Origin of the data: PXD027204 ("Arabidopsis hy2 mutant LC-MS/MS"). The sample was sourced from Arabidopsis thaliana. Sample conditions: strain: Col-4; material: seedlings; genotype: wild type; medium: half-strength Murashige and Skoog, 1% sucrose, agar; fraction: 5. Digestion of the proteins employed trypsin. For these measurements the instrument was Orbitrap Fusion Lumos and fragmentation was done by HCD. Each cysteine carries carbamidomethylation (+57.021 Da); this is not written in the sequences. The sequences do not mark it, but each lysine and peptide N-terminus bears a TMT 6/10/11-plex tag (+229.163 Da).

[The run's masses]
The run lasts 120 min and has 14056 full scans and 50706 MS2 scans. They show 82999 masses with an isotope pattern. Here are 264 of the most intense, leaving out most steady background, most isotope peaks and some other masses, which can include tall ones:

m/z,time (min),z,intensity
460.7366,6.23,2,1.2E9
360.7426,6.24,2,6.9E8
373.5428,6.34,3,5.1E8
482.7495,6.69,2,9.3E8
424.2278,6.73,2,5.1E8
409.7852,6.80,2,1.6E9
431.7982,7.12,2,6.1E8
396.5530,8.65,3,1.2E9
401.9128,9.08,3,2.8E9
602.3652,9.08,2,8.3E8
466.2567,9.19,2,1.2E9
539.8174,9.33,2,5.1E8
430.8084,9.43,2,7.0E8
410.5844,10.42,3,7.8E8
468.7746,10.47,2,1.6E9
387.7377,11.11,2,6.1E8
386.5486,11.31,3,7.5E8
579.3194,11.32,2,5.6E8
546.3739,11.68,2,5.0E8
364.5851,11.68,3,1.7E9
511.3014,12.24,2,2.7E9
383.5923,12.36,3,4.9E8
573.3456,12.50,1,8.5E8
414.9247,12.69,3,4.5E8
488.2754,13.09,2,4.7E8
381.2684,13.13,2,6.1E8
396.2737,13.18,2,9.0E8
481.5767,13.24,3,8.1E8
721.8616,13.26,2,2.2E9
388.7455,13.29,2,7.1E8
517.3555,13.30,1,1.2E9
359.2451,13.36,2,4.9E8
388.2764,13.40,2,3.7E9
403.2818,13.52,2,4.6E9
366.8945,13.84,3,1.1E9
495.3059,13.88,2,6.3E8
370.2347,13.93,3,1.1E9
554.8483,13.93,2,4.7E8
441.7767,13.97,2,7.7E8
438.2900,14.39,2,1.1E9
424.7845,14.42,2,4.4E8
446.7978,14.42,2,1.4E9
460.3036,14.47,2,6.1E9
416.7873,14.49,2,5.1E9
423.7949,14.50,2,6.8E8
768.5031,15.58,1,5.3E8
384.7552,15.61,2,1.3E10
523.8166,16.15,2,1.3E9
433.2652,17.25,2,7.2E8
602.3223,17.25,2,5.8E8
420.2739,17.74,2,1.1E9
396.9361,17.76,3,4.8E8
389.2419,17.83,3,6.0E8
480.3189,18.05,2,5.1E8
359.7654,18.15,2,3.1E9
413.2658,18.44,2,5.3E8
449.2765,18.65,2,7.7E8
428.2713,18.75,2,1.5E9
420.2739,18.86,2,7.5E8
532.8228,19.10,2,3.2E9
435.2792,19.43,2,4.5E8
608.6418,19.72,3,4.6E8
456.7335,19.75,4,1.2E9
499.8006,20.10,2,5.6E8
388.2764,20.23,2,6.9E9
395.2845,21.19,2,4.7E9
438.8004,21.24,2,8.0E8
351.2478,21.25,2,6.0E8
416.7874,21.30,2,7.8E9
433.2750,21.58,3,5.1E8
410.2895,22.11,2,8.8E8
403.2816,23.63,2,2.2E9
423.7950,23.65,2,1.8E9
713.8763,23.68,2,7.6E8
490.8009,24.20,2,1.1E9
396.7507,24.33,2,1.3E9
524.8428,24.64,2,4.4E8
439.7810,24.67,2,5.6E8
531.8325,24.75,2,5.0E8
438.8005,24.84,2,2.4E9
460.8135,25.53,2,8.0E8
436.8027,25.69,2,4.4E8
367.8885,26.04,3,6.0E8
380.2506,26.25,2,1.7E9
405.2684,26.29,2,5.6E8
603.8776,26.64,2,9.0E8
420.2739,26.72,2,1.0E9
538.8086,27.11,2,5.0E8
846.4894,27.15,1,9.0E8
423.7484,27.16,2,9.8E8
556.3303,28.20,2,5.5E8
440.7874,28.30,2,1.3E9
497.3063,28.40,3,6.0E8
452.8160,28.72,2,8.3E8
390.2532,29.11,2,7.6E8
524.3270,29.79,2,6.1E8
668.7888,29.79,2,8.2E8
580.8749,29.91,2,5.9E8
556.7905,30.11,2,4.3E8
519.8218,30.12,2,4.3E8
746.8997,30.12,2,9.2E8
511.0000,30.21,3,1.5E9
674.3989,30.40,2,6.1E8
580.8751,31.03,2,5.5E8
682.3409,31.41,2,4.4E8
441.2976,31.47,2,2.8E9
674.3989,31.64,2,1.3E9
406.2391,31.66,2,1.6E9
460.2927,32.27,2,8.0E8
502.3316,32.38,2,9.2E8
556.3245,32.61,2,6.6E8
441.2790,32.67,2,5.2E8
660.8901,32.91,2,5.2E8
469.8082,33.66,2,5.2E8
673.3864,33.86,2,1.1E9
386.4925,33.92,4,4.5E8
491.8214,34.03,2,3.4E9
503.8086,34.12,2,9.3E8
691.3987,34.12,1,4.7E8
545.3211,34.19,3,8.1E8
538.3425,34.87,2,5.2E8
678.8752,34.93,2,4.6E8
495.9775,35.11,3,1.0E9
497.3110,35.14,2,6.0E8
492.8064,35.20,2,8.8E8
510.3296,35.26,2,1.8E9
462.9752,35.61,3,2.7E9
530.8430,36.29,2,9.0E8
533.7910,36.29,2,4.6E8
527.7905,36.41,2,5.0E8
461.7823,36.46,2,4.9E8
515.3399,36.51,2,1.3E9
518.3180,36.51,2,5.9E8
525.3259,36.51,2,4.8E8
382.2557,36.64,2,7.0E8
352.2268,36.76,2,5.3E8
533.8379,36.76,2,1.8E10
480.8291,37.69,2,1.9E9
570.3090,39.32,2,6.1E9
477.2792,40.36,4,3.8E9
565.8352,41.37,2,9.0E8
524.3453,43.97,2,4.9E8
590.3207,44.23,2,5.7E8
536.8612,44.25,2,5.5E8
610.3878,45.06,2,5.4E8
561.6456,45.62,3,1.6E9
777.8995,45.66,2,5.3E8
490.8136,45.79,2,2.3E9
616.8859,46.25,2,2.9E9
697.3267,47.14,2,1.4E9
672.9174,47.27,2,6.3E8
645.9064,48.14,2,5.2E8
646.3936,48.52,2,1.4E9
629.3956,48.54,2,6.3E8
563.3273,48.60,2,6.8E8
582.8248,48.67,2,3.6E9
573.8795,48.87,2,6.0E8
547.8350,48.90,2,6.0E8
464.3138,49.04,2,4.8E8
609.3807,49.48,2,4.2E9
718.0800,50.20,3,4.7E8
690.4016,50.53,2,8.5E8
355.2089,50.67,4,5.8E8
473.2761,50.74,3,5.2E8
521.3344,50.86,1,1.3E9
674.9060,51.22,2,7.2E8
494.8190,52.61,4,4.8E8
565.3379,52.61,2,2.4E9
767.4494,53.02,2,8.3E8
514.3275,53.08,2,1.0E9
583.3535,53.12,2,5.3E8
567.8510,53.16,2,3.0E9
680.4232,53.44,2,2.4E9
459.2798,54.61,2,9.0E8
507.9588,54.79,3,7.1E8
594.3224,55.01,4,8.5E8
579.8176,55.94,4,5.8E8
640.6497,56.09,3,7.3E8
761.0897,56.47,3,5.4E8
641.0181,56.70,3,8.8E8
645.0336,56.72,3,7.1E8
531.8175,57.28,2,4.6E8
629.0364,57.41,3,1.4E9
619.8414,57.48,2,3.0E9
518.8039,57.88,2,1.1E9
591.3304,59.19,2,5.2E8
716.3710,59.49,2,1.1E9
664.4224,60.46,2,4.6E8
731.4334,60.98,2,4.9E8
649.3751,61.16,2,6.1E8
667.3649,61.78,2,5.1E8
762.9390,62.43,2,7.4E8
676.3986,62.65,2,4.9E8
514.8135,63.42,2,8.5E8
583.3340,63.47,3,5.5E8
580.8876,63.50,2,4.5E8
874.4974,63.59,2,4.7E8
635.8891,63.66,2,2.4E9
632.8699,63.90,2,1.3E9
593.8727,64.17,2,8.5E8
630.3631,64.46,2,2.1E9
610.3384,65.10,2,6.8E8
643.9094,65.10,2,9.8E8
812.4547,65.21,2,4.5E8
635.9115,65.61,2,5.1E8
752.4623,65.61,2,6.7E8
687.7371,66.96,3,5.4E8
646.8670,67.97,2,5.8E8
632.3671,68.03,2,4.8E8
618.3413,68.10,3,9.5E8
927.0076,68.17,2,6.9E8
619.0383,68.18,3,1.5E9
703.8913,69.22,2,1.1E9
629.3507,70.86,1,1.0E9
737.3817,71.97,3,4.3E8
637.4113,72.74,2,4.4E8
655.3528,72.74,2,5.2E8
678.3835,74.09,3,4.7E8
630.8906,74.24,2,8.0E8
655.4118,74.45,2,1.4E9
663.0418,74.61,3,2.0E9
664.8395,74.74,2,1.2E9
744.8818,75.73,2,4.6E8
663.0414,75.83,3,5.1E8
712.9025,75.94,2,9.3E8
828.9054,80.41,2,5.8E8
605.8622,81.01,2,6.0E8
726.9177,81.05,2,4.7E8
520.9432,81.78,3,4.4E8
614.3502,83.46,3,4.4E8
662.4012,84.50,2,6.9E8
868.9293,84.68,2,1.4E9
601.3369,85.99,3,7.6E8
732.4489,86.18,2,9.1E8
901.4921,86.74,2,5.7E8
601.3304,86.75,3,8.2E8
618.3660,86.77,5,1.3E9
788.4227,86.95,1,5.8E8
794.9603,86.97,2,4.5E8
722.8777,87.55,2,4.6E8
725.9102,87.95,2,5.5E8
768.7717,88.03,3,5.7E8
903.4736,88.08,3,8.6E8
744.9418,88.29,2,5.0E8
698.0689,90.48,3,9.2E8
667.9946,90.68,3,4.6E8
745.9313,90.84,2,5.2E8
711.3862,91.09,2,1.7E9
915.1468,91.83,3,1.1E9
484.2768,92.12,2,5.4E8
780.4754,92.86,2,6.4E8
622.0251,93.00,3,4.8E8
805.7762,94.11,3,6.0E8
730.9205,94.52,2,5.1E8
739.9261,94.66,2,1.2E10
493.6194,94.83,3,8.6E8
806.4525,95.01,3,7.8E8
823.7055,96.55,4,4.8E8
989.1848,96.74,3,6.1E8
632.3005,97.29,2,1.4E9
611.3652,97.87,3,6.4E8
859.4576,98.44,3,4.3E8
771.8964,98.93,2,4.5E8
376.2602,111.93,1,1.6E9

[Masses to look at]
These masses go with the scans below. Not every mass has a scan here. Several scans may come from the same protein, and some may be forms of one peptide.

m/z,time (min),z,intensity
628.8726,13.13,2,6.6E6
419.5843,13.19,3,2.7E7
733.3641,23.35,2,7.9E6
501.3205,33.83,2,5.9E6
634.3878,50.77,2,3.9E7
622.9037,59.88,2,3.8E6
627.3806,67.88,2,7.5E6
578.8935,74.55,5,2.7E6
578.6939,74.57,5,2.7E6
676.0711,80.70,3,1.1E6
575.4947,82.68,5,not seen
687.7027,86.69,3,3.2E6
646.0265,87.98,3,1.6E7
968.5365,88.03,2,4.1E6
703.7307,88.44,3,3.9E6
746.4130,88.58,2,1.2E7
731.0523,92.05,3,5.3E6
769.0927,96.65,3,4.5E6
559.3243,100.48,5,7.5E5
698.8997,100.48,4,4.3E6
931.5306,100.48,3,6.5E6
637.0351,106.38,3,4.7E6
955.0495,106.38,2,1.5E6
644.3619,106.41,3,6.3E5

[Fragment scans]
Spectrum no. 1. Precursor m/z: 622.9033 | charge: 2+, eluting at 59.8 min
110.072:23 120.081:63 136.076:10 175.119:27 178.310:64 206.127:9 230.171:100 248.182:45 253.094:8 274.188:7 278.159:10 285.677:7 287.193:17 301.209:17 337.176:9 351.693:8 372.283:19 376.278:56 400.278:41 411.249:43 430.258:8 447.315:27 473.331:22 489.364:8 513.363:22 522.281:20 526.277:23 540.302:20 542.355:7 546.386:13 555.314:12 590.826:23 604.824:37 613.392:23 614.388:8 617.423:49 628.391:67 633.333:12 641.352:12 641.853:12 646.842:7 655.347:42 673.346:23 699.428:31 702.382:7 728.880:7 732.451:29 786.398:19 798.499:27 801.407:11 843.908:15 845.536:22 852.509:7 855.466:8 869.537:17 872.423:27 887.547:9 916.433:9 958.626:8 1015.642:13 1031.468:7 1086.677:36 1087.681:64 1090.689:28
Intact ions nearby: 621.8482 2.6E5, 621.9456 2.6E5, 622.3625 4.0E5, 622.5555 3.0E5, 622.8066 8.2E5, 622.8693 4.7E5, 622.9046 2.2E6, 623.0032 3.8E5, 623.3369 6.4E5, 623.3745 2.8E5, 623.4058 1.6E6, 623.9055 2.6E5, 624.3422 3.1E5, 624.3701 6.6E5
Assigned peaks:
m/z 376.278: y1
m/z 447.315: y2
m/z 546.386: y3
m/z 617.423: y4
m/z 732.451: y5
m/z 845.536: y6
m/z 958.626: y7
m/z 287.193: b1
m/z 400.278: b2
m/z 513.363: b3
m/z 628.391: b4
m/z 699.428: b5
m/z 798.499: b6
m/z 869.537: b7
m/z 372.283: a2
m/z 614.388: precursor-NH3++
m/z 230.171: cleaved tag
ID: GIIDAVAK
Estimated confidence: high, 99%
Protein: 26S proteasome non-ATPase regulatory subunit 11 homolog (RPN6, Q9LP45)

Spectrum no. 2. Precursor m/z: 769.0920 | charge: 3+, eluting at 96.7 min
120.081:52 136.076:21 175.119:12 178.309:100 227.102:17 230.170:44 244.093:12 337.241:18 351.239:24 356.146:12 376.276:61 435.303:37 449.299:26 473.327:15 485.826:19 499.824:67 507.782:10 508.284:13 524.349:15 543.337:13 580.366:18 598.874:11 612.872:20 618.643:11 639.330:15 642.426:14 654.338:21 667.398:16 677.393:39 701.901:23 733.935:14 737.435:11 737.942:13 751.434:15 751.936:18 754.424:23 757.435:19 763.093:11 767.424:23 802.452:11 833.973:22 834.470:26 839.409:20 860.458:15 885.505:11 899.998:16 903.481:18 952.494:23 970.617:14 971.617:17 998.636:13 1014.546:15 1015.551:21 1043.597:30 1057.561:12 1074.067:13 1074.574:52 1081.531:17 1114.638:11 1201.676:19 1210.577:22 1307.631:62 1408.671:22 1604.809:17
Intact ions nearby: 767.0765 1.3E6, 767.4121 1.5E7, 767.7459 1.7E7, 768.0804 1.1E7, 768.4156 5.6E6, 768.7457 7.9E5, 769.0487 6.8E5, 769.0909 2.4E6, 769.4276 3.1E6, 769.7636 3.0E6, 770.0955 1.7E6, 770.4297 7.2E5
Assigned peaks:
m/z 175.119: y1
m/z 508.284: y4
m/z 639.330: y5
m/z 839.409: y7
m/z 952.494: y8
m/z 1081.531: y9
m/z 1210.577: y10
m/z 1307.631: y11
m/z 1408.671: y12
m/z 1604.809: y14
m/z 351.239: b2++
m/z 449.299: b4++
m/z 998.636: b5
m/z 499.824: b5++
m/z 612.872: b7++
m/z 677.393: b8++
m/z 733.935: b9++
m/z 833.973: b11++
m/z 1057.561: b15-NH3++
m/z 763.093: precursor-H2O+++
m/z 356.146: int PEE
m/z 136.076: imm. Y
m/z 230.170: cleaved tag
m/z 834.470: b11++ isotope
ID: NKPVTPEELAEMIYGR
Estimated confidence: high, 99%
Protein: Ribonuclease II, chloroplastic/mitochondrial (RNR1, Q6NQJ6)

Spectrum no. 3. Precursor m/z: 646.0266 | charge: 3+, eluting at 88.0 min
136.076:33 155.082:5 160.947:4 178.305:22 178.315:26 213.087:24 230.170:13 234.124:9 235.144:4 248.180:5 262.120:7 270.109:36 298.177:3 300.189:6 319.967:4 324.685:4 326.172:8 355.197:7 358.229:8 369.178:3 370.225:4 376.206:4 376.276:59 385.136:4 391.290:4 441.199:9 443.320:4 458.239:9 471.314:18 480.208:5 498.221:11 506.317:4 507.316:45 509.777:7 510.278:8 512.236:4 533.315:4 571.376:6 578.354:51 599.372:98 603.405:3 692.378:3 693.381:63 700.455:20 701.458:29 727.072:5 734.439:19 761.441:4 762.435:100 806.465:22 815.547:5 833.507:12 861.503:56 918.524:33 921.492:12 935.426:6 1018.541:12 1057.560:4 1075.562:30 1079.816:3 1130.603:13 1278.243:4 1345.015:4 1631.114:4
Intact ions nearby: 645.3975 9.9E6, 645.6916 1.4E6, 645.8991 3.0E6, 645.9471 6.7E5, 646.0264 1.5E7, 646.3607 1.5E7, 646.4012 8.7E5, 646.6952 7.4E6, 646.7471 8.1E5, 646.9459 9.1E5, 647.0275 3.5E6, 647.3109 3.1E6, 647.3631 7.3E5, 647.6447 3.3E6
Assigned peaks:
m/z 376.276: y1
m/z 507.316: y2
m/z 578.354: y3
m/z 693.381: y4
m/z 806.465: y5
m/z 921.492: y6
m/z 1018.541: y7
m/z 509.777: y7++
m/z 1075.562: y8
m/z 358.229: b2
m/z 471.314: b3
m/z 599.372: b4
m/z 762.435: b5
m/z 861.503: b6
m/z 918.524: b7
m/z 1130.603: b9
m/z 1057.560: y8-H2O
m/z 443.320: a3
m/z 571.376: a4
m/z 734.439: a5
m/z 833.507: a6
m/z 155.082: int GP
m/z 213.087: int PD
m/z 270.109: int GPD
m/z 326.172: int PDL
m/z 369.178: int VGPD
m/z 441.199: int PDLD
m/z 512.236: int PDLDA
m/z 136.076: imm. Y
m/z 230.170: cleaved tag
m/z 510.278: y7++ isotope
ID: AGLQYVGPDLDAMK
Estimated confidence: high, 99%
Protein: 26S proteasome non-ATPase regulatory subunit 11 homolog (RPN6, Q9LP45)

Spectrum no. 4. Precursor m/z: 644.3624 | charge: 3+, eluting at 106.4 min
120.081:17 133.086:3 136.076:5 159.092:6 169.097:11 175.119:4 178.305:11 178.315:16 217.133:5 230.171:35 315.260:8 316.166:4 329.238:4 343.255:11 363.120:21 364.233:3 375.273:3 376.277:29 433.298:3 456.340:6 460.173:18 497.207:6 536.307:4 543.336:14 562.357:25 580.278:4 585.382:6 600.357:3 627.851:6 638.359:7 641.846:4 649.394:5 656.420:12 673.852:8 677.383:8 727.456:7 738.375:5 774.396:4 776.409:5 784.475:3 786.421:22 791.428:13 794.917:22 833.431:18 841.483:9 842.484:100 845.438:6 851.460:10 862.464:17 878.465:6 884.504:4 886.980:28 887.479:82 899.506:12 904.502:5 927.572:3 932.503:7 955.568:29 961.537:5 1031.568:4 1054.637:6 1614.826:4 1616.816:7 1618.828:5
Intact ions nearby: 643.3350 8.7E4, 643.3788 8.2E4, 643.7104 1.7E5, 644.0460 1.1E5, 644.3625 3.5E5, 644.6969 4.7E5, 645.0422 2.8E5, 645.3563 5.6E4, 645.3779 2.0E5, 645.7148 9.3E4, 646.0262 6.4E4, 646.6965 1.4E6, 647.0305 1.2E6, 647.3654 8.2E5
Assigned peaks:
m/z 376.277: y1
m/z 536.307: y2
m/z 649.394: y3
m/z 673.852: y9++
m/z 738.375: y10++
m/z 794.917: y11++
m/z 343.255: b1
m/z 456.340: b2
m/z 585.382: b3
m/z 784.475: b5
m/z 315.260: a1
m/z 638.359: precursor-H2O+++
m/z 120.081: imm. F
m/z 230.171: cleaved tag
ID: IIEQAIFSELCK and a sodium ion in place of a proton (+21.982 Da), position not fixed by the fragments
Estimated confidence: fairly high, 85%
Other possibilities: another sequence or form (very low, 15%)
Protein: Signal recognition particle subunit SRP54 3 (SRP-54C, P49967) (or a close relative)

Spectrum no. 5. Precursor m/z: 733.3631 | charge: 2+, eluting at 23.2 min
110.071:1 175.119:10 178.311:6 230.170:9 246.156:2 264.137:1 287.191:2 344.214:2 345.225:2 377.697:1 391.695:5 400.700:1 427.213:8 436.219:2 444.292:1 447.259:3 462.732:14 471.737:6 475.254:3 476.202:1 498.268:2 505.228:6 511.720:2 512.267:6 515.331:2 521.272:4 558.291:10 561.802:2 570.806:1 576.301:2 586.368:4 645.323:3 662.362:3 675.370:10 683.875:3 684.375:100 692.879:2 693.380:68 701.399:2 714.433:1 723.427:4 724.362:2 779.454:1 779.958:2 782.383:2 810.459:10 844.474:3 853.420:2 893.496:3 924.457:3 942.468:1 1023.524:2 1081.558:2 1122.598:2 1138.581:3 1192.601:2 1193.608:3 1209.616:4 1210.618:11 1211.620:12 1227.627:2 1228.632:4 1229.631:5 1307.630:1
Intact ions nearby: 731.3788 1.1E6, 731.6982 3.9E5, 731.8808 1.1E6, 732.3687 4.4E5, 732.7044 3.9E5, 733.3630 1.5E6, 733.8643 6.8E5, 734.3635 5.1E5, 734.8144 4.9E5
Assigned peaks:
m/z 175.119: y1
m/z 246.156: y2
m/z 345.225: y3
m/z 444.292: y4
m/z 515.331: y5
m/z 586.368: y6
m/z 723.427: y7
m/z 810.459: y8
m/z 287.191: b1
m/z 344.214: b2
m/z 475.254: b3
m/z 476.202: b7++
m/z 511.720: b8++
m/z 893.496: y9-H3PO4
m/z 1081.558: y11-H3PO4
m/z 558.291: b4-H3PO4
m/z 645.323: b5-H3PO4
m/z 782.383: b6-H3PO4
m/z 391.695: b6-H3PO4++
m/z 853.420: b7-H3PO4
m/z 427.213: b7-H3PO4++
m/z 924.457: b8-H3PO4
m/z 462.732: b8-H3PO4++
m/z 1023.524: b9-H3PO4
m/z 512.267: b9-H3PO4++
m/z 1122.598: b10-H3PO4
m/z 561.802: b10-H3PO4++
m/z 447.259: a3
m/z 684.375: precursor-H3PO4++
m/z 724.362: precursor-H2O++
m/z 110.071: imm. H
m/z 230.170: cleaved tag
ID: GGMT(ph)SHAAVVAR
Estimated confidence: medium, 80%
Other possibilities: GGMTS(ph)HAAVVAR (very low, 20%)
Protein: Pyruvate, phosphate dikinase 1, chloroplastic (PPDK, O23404)

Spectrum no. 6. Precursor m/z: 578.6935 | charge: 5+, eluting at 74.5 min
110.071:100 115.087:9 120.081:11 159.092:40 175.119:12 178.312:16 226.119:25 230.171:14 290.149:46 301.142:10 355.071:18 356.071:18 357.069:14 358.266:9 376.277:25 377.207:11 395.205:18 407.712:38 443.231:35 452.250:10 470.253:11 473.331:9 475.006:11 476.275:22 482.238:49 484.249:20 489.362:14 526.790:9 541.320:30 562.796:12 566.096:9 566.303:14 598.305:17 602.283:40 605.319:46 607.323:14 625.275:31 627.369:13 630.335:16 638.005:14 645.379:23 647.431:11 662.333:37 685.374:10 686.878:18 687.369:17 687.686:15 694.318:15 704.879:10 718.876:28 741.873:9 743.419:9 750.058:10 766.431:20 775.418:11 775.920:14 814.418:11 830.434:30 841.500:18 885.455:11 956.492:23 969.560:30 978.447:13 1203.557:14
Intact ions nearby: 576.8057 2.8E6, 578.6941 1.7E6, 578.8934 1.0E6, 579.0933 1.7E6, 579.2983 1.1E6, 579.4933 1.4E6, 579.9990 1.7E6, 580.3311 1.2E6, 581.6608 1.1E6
Assigned peaks:
m/z 175.119: y1
m/z 395.205: y3
m/z 482.238: y4
m/z 290.149: y5++
m/z 694.318: y6
m/z 978.447: y8
m/z 1203.557: y10
m/z 602.283: y10++
m/z 377.207: b1
m/z 476.275: b2
m/z 605.319: b3
m/z 830.434: b5
m/z 484.249: b6++
m/z 598.305: b8++
m/z 662.333: b9++
m/z 718.876: b10++
m/z 775.418: b11++
m/z 638.005: b14+++
m/z 541.320: b3-CH4SO
m/z 766.431: b5-CH4SO
m/z 226.119: int PQ
m/z 625.275: int PQFHD
m/z 110.071: imm. H
m/z 120.081: imm. F
m/z 230.171: cleaved tag
m/z 775.920: b11++ isotope
ID: M(ox)VEPQHLDQLLHPQFHDPSGYR
Estimated confidence: high, 99%
Protein: Pyruvate, phosphate dikinase 1, chloroplastic (PPDK, O23404)

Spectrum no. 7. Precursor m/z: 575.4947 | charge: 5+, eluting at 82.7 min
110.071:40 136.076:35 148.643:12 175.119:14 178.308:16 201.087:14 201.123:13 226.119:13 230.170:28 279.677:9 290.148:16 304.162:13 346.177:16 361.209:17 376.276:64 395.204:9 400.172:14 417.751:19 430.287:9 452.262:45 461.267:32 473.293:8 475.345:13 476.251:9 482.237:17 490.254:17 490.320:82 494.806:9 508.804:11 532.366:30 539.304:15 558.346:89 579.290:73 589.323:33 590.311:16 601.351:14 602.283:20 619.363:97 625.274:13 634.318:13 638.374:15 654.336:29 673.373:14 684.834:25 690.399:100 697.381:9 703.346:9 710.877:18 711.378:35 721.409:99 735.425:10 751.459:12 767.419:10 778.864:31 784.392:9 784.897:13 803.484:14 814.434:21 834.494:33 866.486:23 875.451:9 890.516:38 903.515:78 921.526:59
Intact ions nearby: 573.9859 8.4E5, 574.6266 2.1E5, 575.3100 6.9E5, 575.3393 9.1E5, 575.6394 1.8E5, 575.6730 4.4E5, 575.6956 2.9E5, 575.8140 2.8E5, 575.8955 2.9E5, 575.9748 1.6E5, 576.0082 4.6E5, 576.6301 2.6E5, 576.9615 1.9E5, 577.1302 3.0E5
Relative to scan 6, the neutral mass is about 15.99 Da lighter. Recurring here: scan 6's y1, y3, y4, y5++ and y10++. Moved by the same mass, divided by the ion's charge: that scan's b1 to 361.209, b3 to 589.323, b5 to 814.434, b6++ to 476.251, b8++ to 590.311.
Assigned peaks:
m/z 175.119: y1
m/z 395.204: y3
m/z 482.237: y4
m/z 579.290: y5
m/z 290.148: y5++
m/z 602.283: y10++
m/z 361.209: b1
m/z 589.323: b3
m/z 814.434: b5
m/z 476.251: b6++
m/z 590.311: b8++
m/z 654.336: b9++
m/z 710.877: b10++
m/z 767.419: b11++
m/z 625.274: int PQFHD
m/z 110.071: imm. H
m/z 136.076: imm. Y
m/z 230.170: cleaved tag
ID: MVEPQHLDQLLHPQFHDPSGYR
Estimated confidence: high, 98%
Protein: Pyruvate, phosphate dikinase 1, chloroplastic (PPDK, O23404)
Further peaks fit a co-eluting peptide: SLQYLSLAENK, 3+, precursor 575.34. Ions: y1 376.276, b2 430.287, y2 490.320, b3 558.346, y3 619.363, y4 690.399, b4 721.409, y5 803.484, b5 834.494, y6 890.516, b6 921.526

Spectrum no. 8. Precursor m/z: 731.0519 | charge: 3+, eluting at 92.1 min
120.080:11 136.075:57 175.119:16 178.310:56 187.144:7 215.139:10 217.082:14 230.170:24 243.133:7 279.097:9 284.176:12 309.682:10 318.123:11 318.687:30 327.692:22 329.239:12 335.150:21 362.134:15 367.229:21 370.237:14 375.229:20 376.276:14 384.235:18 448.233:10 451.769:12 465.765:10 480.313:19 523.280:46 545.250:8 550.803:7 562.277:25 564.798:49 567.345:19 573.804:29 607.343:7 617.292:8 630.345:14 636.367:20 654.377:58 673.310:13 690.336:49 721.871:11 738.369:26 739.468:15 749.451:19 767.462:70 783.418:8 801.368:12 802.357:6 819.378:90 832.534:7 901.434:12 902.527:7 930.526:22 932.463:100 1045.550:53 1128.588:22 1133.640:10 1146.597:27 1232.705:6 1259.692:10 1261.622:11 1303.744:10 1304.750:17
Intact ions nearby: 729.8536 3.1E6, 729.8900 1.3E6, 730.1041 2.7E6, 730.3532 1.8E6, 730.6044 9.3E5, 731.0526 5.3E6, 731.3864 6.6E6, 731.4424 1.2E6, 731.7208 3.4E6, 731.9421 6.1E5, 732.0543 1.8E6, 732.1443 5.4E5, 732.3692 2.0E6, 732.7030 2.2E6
Assigned peaks:
m/z 175.119: y1
m/z 335.150: y2
m/z 448.233: y3
m/z 562.277: y4
m/z 690.336: y5
m/z 819.378: y6
m/z 932.463: y7
m/z 1261.622: y10
m/z 367.229: b1
m/z 480.313: b2
m/z 567.345: b3
m/z 284.176: b3++
m/z 654.377: b4
m/z 327.692: b4++
m/z 767.462: b5
m/z 384.235: b5++
m/z 930.526: b6
m/z 465.765: b6++
m/z 1045.550: b7
m/z 523.280: b7++
m/z 1146.597: b8
m/z 573.804: b8++
m/z 1259.692: b9
m/z 630.345: b9++
m/z 318.123: y2-NH3
m/z 545.250: y4-NH3
m/z 673.310: y5-NH3
m/z 801.368: y6-H2O
m/z 802.357: y6-NH3
m/z 636.367: b4-H2O
m/z 318.687: b4-H2O++
m/z 749.451: b5-H2O
m/z 375.229: b5-H2O++
m/z 1128.588: b8-H2O
m/z 564.798: b8-H2O++
m/z 739.468: a5
m/z 902.527: a6
m/z 187.144: int TL-CO
m/z 215.139: int TL
m/z 217.082: int DT
m/z 243.133: int LE
m/z 279.097: int YD
m/z 136.075: imm. Y
m/z 230.170: cleaved tag
ID: HLSSLYDTLLEQNLCR
Estimated confidence: high, 99%
Protein: 26S proteasome non-ATPase regulatory subunit 11 homolog (RPN6, Q9LP45)

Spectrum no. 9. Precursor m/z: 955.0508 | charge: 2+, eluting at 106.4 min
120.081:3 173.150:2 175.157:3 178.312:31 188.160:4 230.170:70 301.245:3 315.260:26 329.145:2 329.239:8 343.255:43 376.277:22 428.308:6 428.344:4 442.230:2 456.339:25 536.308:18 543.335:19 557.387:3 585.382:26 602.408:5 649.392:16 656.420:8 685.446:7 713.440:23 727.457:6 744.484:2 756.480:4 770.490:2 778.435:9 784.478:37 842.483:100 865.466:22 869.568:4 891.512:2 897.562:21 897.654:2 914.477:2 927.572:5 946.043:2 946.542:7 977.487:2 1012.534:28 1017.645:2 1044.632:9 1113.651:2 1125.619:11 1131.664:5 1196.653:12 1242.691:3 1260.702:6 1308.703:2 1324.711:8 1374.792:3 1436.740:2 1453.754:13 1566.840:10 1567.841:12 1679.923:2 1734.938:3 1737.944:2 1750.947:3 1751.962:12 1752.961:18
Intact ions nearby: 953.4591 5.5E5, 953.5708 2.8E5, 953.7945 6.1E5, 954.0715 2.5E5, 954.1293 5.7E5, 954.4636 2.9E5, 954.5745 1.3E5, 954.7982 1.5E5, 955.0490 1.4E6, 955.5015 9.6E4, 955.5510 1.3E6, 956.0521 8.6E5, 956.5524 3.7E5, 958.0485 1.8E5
Relative to scan 4, this peptide measures about 21.98 Da lighter. Shared peaks include that scan's b1, b2, b3, b5, y1, y2 and y3.
Assigned peaks:
m/z 376.277: y1
m/z 536.308: y2
m/z 649.392: y3
m/z 778.435: y4
m/z 865.466: y5
m/z 1012.534: y6
m/z 1125.619: y7
m/z 1196.653: y8
m/z 1324.711: y9
m/z 1453.754: y10
m/z 1566.840: y11
m/z 343.255: b1
m/z 456.339: b2
m/z 585.382: b3
m/z 713.440: b4
m/z 784.478: b5
m/z 897.562: b6
m/z 1044.632: b7
m/z 1131.664: b8
m/z 1260.702: b9
m/z 1436.740: y10-NH3
m/z 1113.651: b8-H2O
m/z 1242.691: b9-H2O
m/z 315.260: a1
m/z 428.344: a2
m/z 557.387: a3
m/z 685.446: a4
m/z 756.480: a5
m/z 869.568: a6
m/z 946.043: precursor-H2O++
m/z 946.542: precursor-NH3++
m/z 329.145: int EQA
m/z 442.230: int IEQA
m/z 120.081: imm. F
m/z 230.170: cleaved tag
m/z 1567.841: y11 isotope
ID: IIEQAIFSELCK
Estimated confidence: high, 99%
Protein: Signal recognition particle subunit SRP54 3 (SRP-54C, P49967) (or a close relative)

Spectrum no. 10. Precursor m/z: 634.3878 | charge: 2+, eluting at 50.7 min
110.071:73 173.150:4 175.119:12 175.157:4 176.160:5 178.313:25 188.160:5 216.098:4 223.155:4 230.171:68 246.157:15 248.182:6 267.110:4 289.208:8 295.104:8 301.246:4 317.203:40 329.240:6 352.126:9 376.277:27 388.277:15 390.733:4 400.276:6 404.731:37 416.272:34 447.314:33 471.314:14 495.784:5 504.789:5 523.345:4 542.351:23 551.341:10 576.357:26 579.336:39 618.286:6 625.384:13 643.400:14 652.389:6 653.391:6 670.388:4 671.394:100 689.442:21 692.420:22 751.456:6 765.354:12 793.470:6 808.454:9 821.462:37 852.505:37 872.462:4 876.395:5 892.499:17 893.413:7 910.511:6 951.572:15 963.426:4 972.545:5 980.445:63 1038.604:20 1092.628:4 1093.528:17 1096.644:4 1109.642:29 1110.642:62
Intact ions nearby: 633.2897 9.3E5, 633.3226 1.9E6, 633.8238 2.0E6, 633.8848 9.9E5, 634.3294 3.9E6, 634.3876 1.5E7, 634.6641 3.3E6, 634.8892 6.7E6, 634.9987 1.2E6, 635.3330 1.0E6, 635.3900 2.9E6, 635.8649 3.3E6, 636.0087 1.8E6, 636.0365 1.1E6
Assigned peaks:
m/z 376.277: y1
m/z 447.314: y2
m/z 576.357: y3
m/z 689.442: y4
m/z 852.505: y5
m/z 951.572: y6
m/z 317.203: b1
m/z 416.272: b2
m/z 579.336: b3
m/z 692.420: b4
m/z 821.462: b5
m/z 892.499: b6
m/z 289.208: a1
m/z 388.277: a2
m/z 551.341: a3
m/z 793.470: a5
m/z 625.384: precursor-H2O++
m/z 230.171: cleaved tag
ID: SVYLEAK
Estimated confidence: high, 99%
Protein: Pyruvate, phosphate dikinase 1, chloroplastic (PPDK, O23404)
Further peaks fit a co-eluting peptide: VAAAEHISQFNEEAR, 3+, precursor 634.33. Ions: y1 175.119, y2 246.157, b2 400.276, b3 471.314, b4 542.351, y5 618.286, b5 671.394, y6 765.354, b6 808.454, y7 893.413, y8 980.445, y9 1093.528

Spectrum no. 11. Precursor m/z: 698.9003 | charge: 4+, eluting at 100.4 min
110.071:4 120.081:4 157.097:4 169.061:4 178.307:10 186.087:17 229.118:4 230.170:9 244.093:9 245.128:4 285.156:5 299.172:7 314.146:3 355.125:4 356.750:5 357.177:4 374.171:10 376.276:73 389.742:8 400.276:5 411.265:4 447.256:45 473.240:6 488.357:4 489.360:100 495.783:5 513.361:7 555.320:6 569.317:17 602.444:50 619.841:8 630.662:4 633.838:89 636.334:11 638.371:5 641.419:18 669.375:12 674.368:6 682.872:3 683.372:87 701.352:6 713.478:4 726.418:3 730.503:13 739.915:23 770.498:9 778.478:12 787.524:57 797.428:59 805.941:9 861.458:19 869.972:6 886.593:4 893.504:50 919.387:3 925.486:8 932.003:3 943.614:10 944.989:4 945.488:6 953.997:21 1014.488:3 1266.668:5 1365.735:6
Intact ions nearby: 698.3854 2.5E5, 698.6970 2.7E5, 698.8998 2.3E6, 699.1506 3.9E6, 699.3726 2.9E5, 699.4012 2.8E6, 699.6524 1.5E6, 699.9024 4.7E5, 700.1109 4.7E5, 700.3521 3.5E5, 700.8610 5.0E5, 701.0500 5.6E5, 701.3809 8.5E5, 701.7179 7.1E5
Assigned peaks:
m/z 376.276: y1
m/z 489.360: y2
m/z 602.444: y3
m/z 730.503: y4
m/z 787.524: y5
m/z 886.593: y6
m/z 943.614: y7
m/z 400.276: b2
m/z 513.361: b3
m/z 641.419: b4
m/z 778.478: b5
m/z 389.742: b5++
m/z 893.504: b6
m/z 447.256: b6++
m/z 495.783: b7++
m/z 569.317: b8++
m/z 1266.668: b9
m/z 633.838: b9++
m/z 1365.735: b10
m/z 683.372: b10++
m/z 739.915: b11++
m/z 797.428: b12++
m/z 861.458: b13++
m/z 925.486: b14++
m/z 953.997: b15++
m/z 713.478: y4-NH3
m/z 770.498: y5-NH3
m/z 674.368: b10-H2O++
m/z 944.989: b15-H2O++
m/z 945.488: b15-NH3++
m/z 157.097: int GV
m/z 186.087: int QG
m/z 229.118: int EV
m/z 244.093: int DQ
m/z 245.128: int PF
m/z 285.156: int QGV
m/z 299.172: int GQL
m/z 314.146: int QQG
m/z 357.177: int LDQ
m/z 374.171: int PFE
m/z 473.240: int PFEV
m/z 701.352: int PFEVLD
m/z 110.071: imm. H
m/z 120.081: imm. F
m/z 230.170: cleaved tag
ID: GILQHDPFEVLDQQGVGQLIK
Estimated confidence: high, 99%
Protein: Pyruvate, phosphate dikinase 1, chloroplastic (PPDK, O23404)

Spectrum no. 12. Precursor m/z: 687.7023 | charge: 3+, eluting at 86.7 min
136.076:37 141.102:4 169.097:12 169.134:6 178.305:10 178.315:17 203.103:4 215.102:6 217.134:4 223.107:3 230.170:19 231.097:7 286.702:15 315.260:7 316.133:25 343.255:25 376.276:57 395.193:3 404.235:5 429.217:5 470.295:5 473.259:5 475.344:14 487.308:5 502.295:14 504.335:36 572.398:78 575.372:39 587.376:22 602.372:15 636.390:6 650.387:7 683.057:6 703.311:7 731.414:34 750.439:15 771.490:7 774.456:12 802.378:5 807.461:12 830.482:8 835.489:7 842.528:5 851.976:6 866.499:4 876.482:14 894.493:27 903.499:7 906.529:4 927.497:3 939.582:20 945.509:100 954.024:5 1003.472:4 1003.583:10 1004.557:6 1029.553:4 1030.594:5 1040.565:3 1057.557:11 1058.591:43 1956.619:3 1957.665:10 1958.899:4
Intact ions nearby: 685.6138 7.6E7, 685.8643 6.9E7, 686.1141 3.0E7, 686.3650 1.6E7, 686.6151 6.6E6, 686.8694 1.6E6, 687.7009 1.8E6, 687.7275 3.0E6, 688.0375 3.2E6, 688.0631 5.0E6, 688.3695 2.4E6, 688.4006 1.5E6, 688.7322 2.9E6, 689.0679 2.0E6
Assigned peaks:
m/z 376.276: y1
m/z 475.344: y2
m/z 572.398: y3
m/z 286.702: y3++
m/z 774.456: y5
m/z 903.499: y6
m/z 343.255: b1
m/z 587.376: b3
m/z 750.439: b4
m/z 807.461: b5
m/z 894.493: b6
m/z 1057.557: b7
m/z 876.482: b6-H2O
m/z 315.260: a1
m/z 866.499: a6
m/z 136.076: imm. Y
m/z 230.170: cleaved tag
ID: IPFYGSYTESDPVK
Estimated confidence: high, 99%
Protein: Signal recognition particle subunit SRP54 3 (SRP-54C, P49967) (or a close relative)
Further peaks fit a co-eluting peptide: VSSVEVDLPAM(ox)LAQK, 3+, precursor 687.73. Ions: y2 504.335, y3 575.372, b4 602.372, b5 731.414, b6 830.482, y5 835.489, y6 906.529, b7 945.509, y7 1003.583, b8 1058.591

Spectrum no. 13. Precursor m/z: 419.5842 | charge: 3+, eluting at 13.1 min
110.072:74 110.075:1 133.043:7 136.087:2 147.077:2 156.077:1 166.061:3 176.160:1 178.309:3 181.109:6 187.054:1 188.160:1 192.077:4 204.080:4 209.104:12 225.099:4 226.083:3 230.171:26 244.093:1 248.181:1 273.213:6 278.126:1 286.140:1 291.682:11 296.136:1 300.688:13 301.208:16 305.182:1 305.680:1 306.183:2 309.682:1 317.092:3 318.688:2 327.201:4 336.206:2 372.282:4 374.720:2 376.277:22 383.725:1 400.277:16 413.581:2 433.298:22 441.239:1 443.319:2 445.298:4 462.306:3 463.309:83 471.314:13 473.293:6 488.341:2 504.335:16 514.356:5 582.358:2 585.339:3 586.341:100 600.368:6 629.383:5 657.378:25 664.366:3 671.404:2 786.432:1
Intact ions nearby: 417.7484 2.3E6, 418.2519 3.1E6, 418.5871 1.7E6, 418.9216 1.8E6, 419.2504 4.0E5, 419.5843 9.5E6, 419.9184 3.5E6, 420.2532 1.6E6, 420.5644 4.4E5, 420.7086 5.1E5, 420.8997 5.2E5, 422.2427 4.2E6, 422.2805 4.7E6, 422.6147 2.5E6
Assigned peaks:
m/z 376.277: y1
m/z 463.309: y2
m/z 600.368: y3
m/z 300.688: y3++
m/z 671.404: y4
m/z 336.206: y4++
m/z 786.432: y5
m/z 301.208: b1
m/z 400.277: b2
m/z 471.314: b3
m/z 586.341: b4
m/z 657.378: b5
m/z 441.239: b7++
m/z 445.298: y2-H2O
m/z 582.358: y3-H2O
m/z 291.682: y3-H2O++
m/z 327.201: y4-H2O++
m/z 273.213: a1
m/z 372.282: a2
m/z 443.319: a3
m/z 629.383: a5
m/z 413.581: precursor-H2O+++
m/z 181.109: int AH-CO
m/z 209.104: int AH
m/z 225.099: int HS
m/z 278.126: int AHS-H2O
m/z 286.140: int VAD
m/z 296.136: int AHS
m/z 110.072: imm. H
m/z 230.171: cleaved tag
ID: AVADAHSK
Estimated confidence: high, 99%
Protein: 26S proteasome non-ATPase regulatory subunit 11 homolog (RPN6, Q9LP45)

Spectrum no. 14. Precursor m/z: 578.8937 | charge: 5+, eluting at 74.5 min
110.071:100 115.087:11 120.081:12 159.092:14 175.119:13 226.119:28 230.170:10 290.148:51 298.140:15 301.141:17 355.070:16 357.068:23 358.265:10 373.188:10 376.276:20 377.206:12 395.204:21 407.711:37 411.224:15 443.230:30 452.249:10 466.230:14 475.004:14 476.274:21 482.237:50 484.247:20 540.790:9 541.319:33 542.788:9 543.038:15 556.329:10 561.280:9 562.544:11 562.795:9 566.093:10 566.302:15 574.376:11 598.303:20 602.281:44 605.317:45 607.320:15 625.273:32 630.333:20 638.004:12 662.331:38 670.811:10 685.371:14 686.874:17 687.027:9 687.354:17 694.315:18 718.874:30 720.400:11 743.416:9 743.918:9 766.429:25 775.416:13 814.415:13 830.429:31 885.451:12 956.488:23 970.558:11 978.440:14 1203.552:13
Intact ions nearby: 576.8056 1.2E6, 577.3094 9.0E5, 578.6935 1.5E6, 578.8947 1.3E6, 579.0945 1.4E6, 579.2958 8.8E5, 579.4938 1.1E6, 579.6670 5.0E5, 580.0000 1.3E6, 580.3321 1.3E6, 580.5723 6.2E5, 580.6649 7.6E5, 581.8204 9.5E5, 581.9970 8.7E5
Assigned peaks:
m/z 175.119: y1
m/z 395.204: y3
m/z 482.237: y4
m/z 290.148: y5++
m/z 694.315: y6
m/z 978.440: y8
m/z 1203.552: y10
m/z 602.281: y10++
m/z 670.811: y11++
m/z 377.206: b1
m/z 476.274: b2
m/z 605.317: b3
m/z 830.429: b5
m/z 484.247: b6++
m/z 540.790: b7++
m/z 598.303: b8++
m/z 662.331: b9++
m/z 718.874: b10++
m/z 775.416: b11++
m/z 638.004: b14+++
m/z 687.027: b15+++
m/z 561.280: y5-H2O
m/z 541.319: b3-CH4SO
m/z 766.429: b5-CH4SO
m/z 226.119: int PQ
m/z 373.188: int PQF
m/z 625.273: int PQFHD
m/z 110.071: imm. H
m/z 120.081: imm. F
m/z 230.170: cleaved tag
ID: M(ox)VEPQHLDQLLHPQFHDPSGYR with an M+1 precursor
Estimated confidence: high, 99%
Protein: Pyruvate, phosphate dikinase 1, chloroplastic (PPDK, O23404)

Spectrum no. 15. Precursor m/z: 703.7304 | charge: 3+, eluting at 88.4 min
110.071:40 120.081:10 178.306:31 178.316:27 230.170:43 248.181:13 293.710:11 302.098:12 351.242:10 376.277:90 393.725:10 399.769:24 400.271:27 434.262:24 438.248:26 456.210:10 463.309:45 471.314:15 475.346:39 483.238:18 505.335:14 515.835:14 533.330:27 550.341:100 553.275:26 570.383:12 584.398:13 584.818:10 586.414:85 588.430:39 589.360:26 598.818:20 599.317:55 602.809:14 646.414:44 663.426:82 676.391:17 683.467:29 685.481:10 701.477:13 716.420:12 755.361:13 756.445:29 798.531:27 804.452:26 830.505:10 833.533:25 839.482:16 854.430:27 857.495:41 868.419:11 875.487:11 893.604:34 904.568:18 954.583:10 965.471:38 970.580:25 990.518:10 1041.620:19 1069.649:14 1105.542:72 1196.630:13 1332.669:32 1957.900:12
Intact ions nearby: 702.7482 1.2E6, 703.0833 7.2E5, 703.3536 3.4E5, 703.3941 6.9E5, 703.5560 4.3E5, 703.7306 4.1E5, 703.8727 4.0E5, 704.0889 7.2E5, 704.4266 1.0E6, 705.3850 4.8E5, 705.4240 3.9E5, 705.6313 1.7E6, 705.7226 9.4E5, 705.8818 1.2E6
Assigned peaks:
m/z 376.277: y1
m/z 463.309: y2
m/z 550.341: y3
m/z 663.426: y4
m/z 833.533: y6
m/z 904.568: y7
m/z 589.360: b3
m/z 676.391: b4
m/z 804.452: b5
m/z 875.487: b6
m/z 990.518: b7
m/z 1105.542: b8
m/z 1332.669: b11
m/z 302.098: int ADD
m/z 230.170: cleaved tag
ID: IM(ox)VSQADDVAGIISSK with an M+1 precursor
Estimated confidence: high, 99%
Protein: 26S proteasome non-ATPase regulatory subunit 11 homolog (RPN6, Q9LP45)

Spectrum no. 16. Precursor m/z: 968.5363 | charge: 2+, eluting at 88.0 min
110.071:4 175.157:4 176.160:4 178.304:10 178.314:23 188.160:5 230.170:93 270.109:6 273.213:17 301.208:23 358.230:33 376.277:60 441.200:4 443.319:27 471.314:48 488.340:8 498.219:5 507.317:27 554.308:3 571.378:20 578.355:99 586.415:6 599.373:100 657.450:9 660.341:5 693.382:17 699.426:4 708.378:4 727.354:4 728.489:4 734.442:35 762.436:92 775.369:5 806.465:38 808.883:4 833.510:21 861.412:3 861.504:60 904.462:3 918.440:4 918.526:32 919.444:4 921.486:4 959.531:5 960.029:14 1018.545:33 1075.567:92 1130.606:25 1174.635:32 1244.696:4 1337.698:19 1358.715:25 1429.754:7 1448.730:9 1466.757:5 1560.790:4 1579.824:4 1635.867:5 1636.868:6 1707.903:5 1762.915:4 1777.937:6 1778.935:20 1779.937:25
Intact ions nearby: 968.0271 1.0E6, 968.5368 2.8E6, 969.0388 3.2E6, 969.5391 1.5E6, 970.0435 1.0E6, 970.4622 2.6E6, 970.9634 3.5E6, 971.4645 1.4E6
Same neutral mass as scan 3, in a different charge state and at about the same time. Recurring here: that scan's y1, y2, y3, y4, y5, y6, y7 and y8.
Assigned peaks:
m/z 376.277: y1
m/z 507.317: y2
m/z 578.355: y3
m/z 693.382: y4
m/z 806.465: y5
m/z 921.486: y6
m/z 1018.545: y7
m/z 1075.567: y8
m/z 1174.635: y9
m/z 1337.698: y10
m/z 1635.867: y13
m/z 301.208: b1
m/z 358.230: b2
m/z 471.314: b3
m/z 599.373: b4
m/z 762.436: b5
m/z 861.504: b6
m/z 918.526: b7
m/z 1130.606: b9
m/z 1358.715: b11
m/z 1429.754: b12
m/z 1560.790: b13
m/z 904.462: y6-NH3
m/z 660.341: y10-H2O++
m/z 1448.730: y11-NH3
m/z 273.213: a1
m/z 443.319: a3
m/z 571.378: a4
m/z 734.442: a5
m/z 833.510: a6
m/z 959.531: precursor-H2O++
m/z 960.029: precursor-NH3++
m/z 270.109: int GPD
m/z 441.200: int PDLD
m/z 230.170: cleaved tag
m/z 1636.868: y13 isotope
ID: AGLQYVGPDLDAMK
Estimated confidence: high, 99%
Protein: 26S proteasome non-ATPase regulatory subunit 11 homolog (RPN6, Q9LP45)

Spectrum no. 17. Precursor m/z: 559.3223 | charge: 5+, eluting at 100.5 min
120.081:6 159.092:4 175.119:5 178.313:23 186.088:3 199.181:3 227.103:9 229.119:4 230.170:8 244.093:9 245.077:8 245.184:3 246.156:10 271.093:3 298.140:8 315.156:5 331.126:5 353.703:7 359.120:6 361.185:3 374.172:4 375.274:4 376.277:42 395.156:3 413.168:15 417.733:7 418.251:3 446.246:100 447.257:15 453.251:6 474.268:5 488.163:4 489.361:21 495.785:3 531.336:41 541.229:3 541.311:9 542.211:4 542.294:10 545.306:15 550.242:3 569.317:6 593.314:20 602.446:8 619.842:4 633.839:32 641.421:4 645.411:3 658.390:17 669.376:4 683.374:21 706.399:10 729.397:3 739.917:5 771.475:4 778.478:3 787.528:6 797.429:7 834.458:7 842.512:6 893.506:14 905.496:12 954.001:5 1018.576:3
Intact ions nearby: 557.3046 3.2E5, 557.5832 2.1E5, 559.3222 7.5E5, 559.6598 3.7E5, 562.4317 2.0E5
The same neutral mass as scan 11, at another charge and at about the same time. Shared peaks include that scan's b10++, b11++, b12++, b15++, y1, y2, y3 and y5.
Assigned peaks:
m/z 376.277: y1
m/z 489.361: y2
m/z 245.184: y2++
m/z 602.446: y3
m/z 787.528: y5
m/z 641.421: b4
m/z 778.478: b5
m/z 893.506: b6
m/z 447.257: b6++
m/z 495.785: b7++
m/z 569.317: b8++
m/z 633.839: b9++
m/z 683.374: b10++
m/z 739.917: b11++
m/z 797.429: b12++
m/z 954.001: b15++
m/z 374.172: int PFE
m/z 120.081: imm. F
m/z 230.170: cleaved tag
ID: GILQHDPFEVLDQQGVGQLIK
Estimated confidence: high, 99%
Protein: Pyruvate, phosphate dikinase 1, chloroplastic (PPDK, O23404)

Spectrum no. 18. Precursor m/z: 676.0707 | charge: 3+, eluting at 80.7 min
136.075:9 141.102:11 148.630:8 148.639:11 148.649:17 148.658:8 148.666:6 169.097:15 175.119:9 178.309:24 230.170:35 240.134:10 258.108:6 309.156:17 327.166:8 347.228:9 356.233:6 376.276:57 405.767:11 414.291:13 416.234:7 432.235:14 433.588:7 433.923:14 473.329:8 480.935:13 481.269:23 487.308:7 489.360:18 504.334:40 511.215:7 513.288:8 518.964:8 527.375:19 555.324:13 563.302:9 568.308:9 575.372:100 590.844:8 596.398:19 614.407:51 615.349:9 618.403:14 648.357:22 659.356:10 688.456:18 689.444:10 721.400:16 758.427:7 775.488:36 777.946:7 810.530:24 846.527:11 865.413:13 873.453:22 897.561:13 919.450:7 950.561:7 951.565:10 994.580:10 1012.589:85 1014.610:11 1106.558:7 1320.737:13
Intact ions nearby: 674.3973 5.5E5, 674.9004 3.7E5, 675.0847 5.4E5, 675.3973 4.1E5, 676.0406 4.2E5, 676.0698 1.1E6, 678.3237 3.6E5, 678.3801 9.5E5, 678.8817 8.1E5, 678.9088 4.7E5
Assigned peaks:
m/z 376.276: y1
m/z 504.334: y2
m/z 575.372: y3
m/z 688.456: y4
m/z 775.488: y5
m/z 846.527: y6
m/z 1014.610: y8
m/z 414.291: b2
m/z 527.375: b3
m/z 614.407: b4
m/z 810.530: b6
m/z 897.561: b7
m/z 1012.589: b8
m/z 487.308: y2-NH3
m/z 596.398: b4-H2O
m/z 994.580: b8-H2O
m/z 1320.737: b12-H2O
m/z 141.102: int PA-CO
m/z 169.097: int PA
m/z 240.134: int PAA
m/z 327.166: int PAAS
m/z 230.170: cleaved tag
ID: AILSPVSDPAASIAQK
Estimated confidence: high, 99%
Protein: Pyruvate, phosphate dikinase 1, chloroplastic (PPDK, O23404)
Further peaks fit a co-eluting peptide: DSNIVDVNSYAELK, 3+, precursor 675.70. Ions: y2 489.360, y3 618.403, b4 659.356, y4 689.444, b5 758.427, b6 873.453

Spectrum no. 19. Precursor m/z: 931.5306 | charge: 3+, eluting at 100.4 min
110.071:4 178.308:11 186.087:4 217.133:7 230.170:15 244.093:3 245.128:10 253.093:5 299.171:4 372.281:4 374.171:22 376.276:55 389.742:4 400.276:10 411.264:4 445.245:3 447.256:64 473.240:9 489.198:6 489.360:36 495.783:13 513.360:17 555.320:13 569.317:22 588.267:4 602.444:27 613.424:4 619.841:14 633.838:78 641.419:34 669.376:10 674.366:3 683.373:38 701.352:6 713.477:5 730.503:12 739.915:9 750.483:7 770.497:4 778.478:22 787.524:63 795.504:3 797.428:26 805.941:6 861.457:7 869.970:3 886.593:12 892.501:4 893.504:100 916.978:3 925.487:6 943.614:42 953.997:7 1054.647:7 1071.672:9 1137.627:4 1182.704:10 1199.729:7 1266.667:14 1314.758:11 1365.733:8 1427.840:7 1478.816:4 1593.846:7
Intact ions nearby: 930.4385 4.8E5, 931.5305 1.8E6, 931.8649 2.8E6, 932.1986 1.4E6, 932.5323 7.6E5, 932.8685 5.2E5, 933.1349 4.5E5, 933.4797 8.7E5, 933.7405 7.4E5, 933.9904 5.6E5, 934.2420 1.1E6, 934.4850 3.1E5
Same neutral mass as scan 11, at another charge and at about the same time. Shared peaks include scan 11's b15++, y1, y2, y3, y4, y5, y6 and y7.
Assigned peaks:
m/z 376.276: y1
m/z 489.360: y2
m/z 602.444: y3
m/z 730.503: y4
m/z 787.524: y5
m/z 886.593: y6
m/z 943.614: y7
m/z 1071.672: y8
m/z 1199.729: y9
m/z 1314.758: y10
m/z 1427.840: y11
m/z 400.276: b2
m/z 513.360: b3
m/z 641.419: b4
m/z 778.478: b5
m/z 389.742: b5++
m/z 893.504: b6
m/z 447.256: b6++
m/z 495.783: b7++
m/z 1137.627: b8
m/z 569.317: b8++
m/z 1266.667: b9
m/z 633.838: b9++
m/z 1365.733: b10
m/z 683.373: b10++
m/z 1478.816: b11
m/z 739.915: b11++
m/z 1593.846: b12
m/z 797.428: b12++
m/z 861.457: b13++
m/z 925.487: b14++
m/z 953.997: b15++
m/z 713.477: y4-NH3
m/z 770.497: y5-NH3
m/z 1054.647: y8-NH3
m/z 1182.704: y9-NH3
m/z 674.366: b10-H2O++
m/z 916.978: b14-NH3++
m/z 372.281: a2
m/z 613.424: a4
m/z 750.483: a5
m/z 186.087: int QG
m/z 217.133: int PF-CO
m/z 244.093: int DQ
m/z 245.128: int PF
m/z 253.093: int HD
m/z 299.171: int GQL
m/z 374.171: int PFE
m/z 473.240: int PFEV
m/z 489.198: int DPFE
m/z 701.352: int PFEVLD
m/z 110.071: imm. H
m/z 230.170: cleaved tag
ID: GILQHDPFEVLDQQGVGQLIK
Estimated confidence: high, 99%
Protein: Pyruvate, phosphate dikinase 1, chloroplastic (PPDK, O23404)

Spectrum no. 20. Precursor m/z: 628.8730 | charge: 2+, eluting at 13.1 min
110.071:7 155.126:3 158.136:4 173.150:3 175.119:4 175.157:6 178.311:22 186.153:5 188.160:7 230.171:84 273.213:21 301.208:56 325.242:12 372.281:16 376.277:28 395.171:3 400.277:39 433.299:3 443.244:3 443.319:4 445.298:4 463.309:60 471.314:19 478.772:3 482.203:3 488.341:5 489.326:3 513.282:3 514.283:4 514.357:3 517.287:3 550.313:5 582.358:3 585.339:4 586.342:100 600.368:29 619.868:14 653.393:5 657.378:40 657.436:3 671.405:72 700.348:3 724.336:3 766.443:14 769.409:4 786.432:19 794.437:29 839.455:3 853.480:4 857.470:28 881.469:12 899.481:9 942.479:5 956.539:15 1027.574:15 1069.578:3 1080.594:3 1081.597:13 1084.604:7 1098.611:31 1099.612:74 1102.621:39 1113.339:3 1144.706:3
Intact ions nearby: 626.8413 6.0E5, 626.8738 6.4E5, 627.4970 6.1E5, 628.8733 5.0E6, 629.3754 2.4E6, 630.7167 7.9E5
Same neutral mass as scan 13, at another charge and at about the same time. Recurring here: scan 13's b3, b4, b5, y1, y2, y3, y4 and y5.
Assigned peaks:
m/z 376.277: y1
m/z 463.309: y2
m/z 600.368: y3
m/z 671.405: y4
m/z 786.432: y5
m/z 857.470: y6
m/z 956.539: y7
m/z 478.772: y7++
m/z 301.208: b1
m/z 400.277: b2
m/z 471.314: b3
m/z 586.342: b4
m/z 657.378: b5
m/z 794.437: b6
m/z 881.469: b7
m/z 445.298: y2-H2O
m/z 582.358: y3-H2O
m/z 653.393: y4-H2O
m/z 769.409: y5-NH3
m/z 839.455: y6-H2O
m/z 273.213: a1
m/z 372.281: a2
m/z 443.319: a3
m/z 766.443: a6
m/z 853.480: a7
m/z 619.868: precursor-H2O++
m/z 395.171: int ADAH
m/z 110.071: imm. H
m/z 230.171: cleaved tag
ID: AVADAHSK
Estimated confidence: high, 99%
Protein: 26S proteasome non-ATPase regulatory subunit 11 homolog (RPN6, Q9LP45)

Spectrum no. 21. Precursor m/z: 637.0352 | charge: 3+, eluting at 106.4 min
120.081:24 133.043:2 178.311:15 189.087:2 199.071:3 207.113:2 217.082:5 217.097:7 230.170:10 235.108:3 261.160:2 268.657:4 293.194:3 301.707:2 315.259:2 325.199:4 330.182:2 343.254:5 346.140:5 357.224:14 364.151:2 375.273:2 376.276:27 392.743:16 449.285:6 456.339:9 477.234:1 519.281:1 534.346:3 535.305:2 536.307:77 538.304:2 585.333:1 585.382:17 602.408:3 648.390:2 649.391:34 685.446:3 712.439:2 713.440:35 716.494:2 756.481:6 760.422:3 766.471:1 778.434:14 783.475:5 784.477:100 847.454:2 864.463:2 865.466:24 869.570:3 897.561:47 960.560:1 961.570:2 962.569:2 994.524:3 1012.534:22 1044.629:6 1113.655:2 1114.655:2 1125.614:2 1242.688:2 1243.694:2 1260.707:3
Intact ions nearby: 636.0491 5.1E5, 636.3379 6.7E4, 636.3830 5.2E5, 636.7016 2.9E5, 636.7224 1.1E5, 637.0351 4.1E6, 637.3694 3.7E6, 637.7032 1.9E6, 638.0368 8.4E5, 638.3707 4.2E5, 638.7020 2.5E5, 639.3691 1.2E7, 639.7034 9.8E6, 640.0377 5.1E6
The same neutral mass as scan 9, in a different charge state and at about the same time. The peaks in common include that scan's b9, y1, y2, y3, y4, y5, y6 and y7.
Assigned peaks:
m/z 376.276: y1
m/z 536.307: y2
m/z 268.657: y2++
m/z 649.391: y3
m/z 325.199: y3++
m/z 778.434: y4
m/z 865.466: y5
m/z 1012.534: y6
m/z 1125.614: y7
m/z 343.254: b1
m/z 456.339: b2
m/z 585.382: b3
m/z 713.440: b4
m/z 784.477: b5
m/z 897.561: b6
m/z 1044.629: b7
m/z 1260.707: b9
m/z 519.281: y2-NH3
m/z 760.422: y4-H2O
m/z 847.454: y5-H2O
m/z 994.524: y6-H2O
m/z 766.471: b5-H2O
m/z 1113.655: b8-H2O
m/z 1242.688: b9-H2O
m/z 315.259: a1
m/z 685.446: a4
m/z 756.481: a5
m/z 869.570: a6
m/z 189.087: int SE-CO
m/z 199.071: int SE-H2O
m/z 207.113: int FS-CO
m/z 217.082: int SE
m/z 217.097: int FS-H2O
m/z 235.108: int FS
m/z 261.160: int IF
m/z 346.140: int FSE-H2O
m/z 364.151: int FSE
m/z 477.234: int IFSE
m/z 120.081: imm. F
m/z 133.043: imm. C(cam)
m/z 230.170: cleaved tag
m/z 1114.655: b8-H2O isotope
m/z 1243.694: b9-H2O isotope
ID: IIEQAIFSELCK
Estimated confidence: high, 99%
Protein: Signal recognition particle subunit SRP54 3 (SRP-54C, P49967) (or a close relative)

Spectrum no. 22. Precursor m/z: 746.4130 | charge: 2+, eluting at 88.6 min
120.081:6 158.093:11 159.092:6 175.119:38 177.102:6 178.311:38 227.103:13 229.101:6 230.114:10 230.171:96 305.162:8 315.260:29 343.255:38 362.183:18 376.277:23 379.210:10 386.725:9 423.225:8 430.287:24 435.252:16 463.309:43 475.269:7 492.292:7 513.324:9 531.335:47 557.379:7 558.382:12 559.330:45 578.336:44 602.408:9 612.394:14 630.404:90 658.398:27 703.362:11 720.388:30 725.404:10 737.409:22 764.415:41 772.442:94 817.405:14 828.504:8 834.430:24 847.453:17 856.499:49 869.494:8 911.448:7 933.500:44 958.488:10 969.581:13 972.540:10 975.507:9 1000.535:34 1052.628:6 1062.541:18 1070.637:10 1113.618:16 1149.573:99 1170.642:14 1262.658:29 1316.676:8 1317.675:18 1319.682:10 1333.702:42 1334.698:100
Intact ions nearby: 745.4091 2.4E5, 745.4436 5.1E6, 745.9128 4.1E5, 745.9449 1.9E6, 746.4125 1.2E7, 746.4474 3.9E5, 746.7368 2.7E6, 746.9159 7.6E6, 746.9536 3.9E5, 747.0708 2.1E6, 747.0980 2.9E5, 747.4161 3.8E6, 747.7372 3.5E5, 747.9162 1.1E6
Assigned peaks:
m/z 175.119: y1
m/z 379.210: y3
m/z 492.292: y4
m/z 720.388: y6
m/z 834.430: y7
m/z 933.500: y8
m/z 1062.541: y9
m/z 1149.573: y10
m/z 343.255: b1
m/z 430.287: b2
m/z 559.330: b3
m/z 658.398: b4
m/z 772.442: b5
m/z 869.494: b6
m/z 1000.535: b7
m/z 1113.618: b8
m/z 1170.642: b9
m/z 158.093: y1-NH3
m/z 305.162: y2-NH3
m/z 362.183: y3-NH3
m/z 475.269: y4-NH3
m/z 703.362: y6-NH3
m/z 817.405: y7-NH3
m/z 315.260: a1
m/z 531.335: a3
m/z 972.540: a7
m/z 737.409: precursor-H2O++
m/z 229.101: int PM
m/z 120.081: imm. F
m/z 230.171: cleaved tag
ID: LSEVNPMLGFR
Estimated confidence: high, 99%
Protein: Pyruvate, phosphate dikinase 1, chloroplastic (PPDK, O23404)
Further peaks fit a co-eluting peptide: SLTVPELTQQM(ox)WDSK, 3+, precursor 746.40. Ions: y1 376.277, y2 463.309, y3 578.336, b4 630.404, y4 764.415, b6 856.499, y5 911.448, b7 969.581, b8 1070.637

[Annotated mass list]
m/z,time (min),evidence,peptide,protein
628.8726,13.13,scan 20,AVADAHSK,RPN6
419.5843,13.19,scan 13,AVADAHSK,RPN6
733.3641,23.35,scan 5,GGMT(ph)SHAAVVAR (site uncertain),PPDK
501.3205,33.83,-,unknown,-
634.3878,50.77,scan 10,SVYLEAK,PPDK
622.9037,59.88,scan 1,GIIDAVAK,RPN6
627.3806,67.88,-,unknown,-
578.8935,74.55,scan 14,M(ox)VEPQHLDQLLHPQFHDPSGYR with an M+1 precursor,PPDK
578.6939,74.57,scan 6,M(ox)VEPQHLDQLLHPQFHDPSGYR,PPDK
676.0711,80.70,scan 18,AILSPVSDPAASIAQK,PPDK
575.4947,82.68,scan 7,MVEPQHLDQLLHPQFHDPSGYR,PPDK
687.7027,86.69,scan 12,IPFYGSYTESDPVK,SRP-54C (or a close relative)
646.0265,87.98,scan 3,AGLQYVGPDLDAMK,RPN6
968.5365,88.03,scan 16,AGLQYVGPDLDAMK,RPN6
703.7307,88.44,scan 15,IM(ox)VSQADDVAGIISSK with an M+1 precursor,RPN6
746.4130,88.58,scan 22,LSEVNPMLGFR,PPDK
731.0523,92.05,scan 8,HLSSLYDTLLEQNLCR,RPN6
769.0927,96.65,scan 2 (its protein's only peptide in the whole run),NKPVTPEELAEMIYGR,RNR1 (rests on one peptide)
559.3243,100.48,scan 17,GILQHDPFEVLDQQGVGQLIK,PPDK
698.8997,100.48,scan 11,GILQHDPFEVLDQQGVGQLIK,PPDK
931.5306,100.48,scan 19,GILQHDPFEVLDQQGVGQLIK,PPDK
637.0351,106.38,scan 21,IIEQAIFSELCK,SRP-54C (or a close relative)
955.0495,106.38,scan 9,IIEQAIFSELCK,SRP-54C (or a close relative)
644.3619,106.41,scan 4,"IIEQAIFSELCK and a sodium ion in place of a proton (+21.982 Da), position not fixed by the fragments",SRP-54C (or a close relative)

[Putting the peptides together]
- Scans 1, 3, 8, 13, 15, 16 and 20: 5 peptides of 26S proteasome non-ATPase regulatory subunit 11 homolog (RPN6, Q9LP45). These scans cover residues 88-95, 255-292 and 318-333 of its 419 residues.
- Scans 4, 9, 12 and 21: 2 peptides of Signal recognition particle subunit SRP54 3 (SRP-54C, P49967). These scans cover residues 74-85 and 157-170 of its 495 residues. Each could also come from a close relative.
- Scans 5, 6, 7, 10, 11, 14, 17, 18, 19 and 22: 6 peptides of Pyruvate, phosphate dikinase 1, chloroplastic (PPDK, O23404). These scans cover residues 76-91, 276-282, 457-478, 540-551, 747-757 and 884-904 of its 963 residues.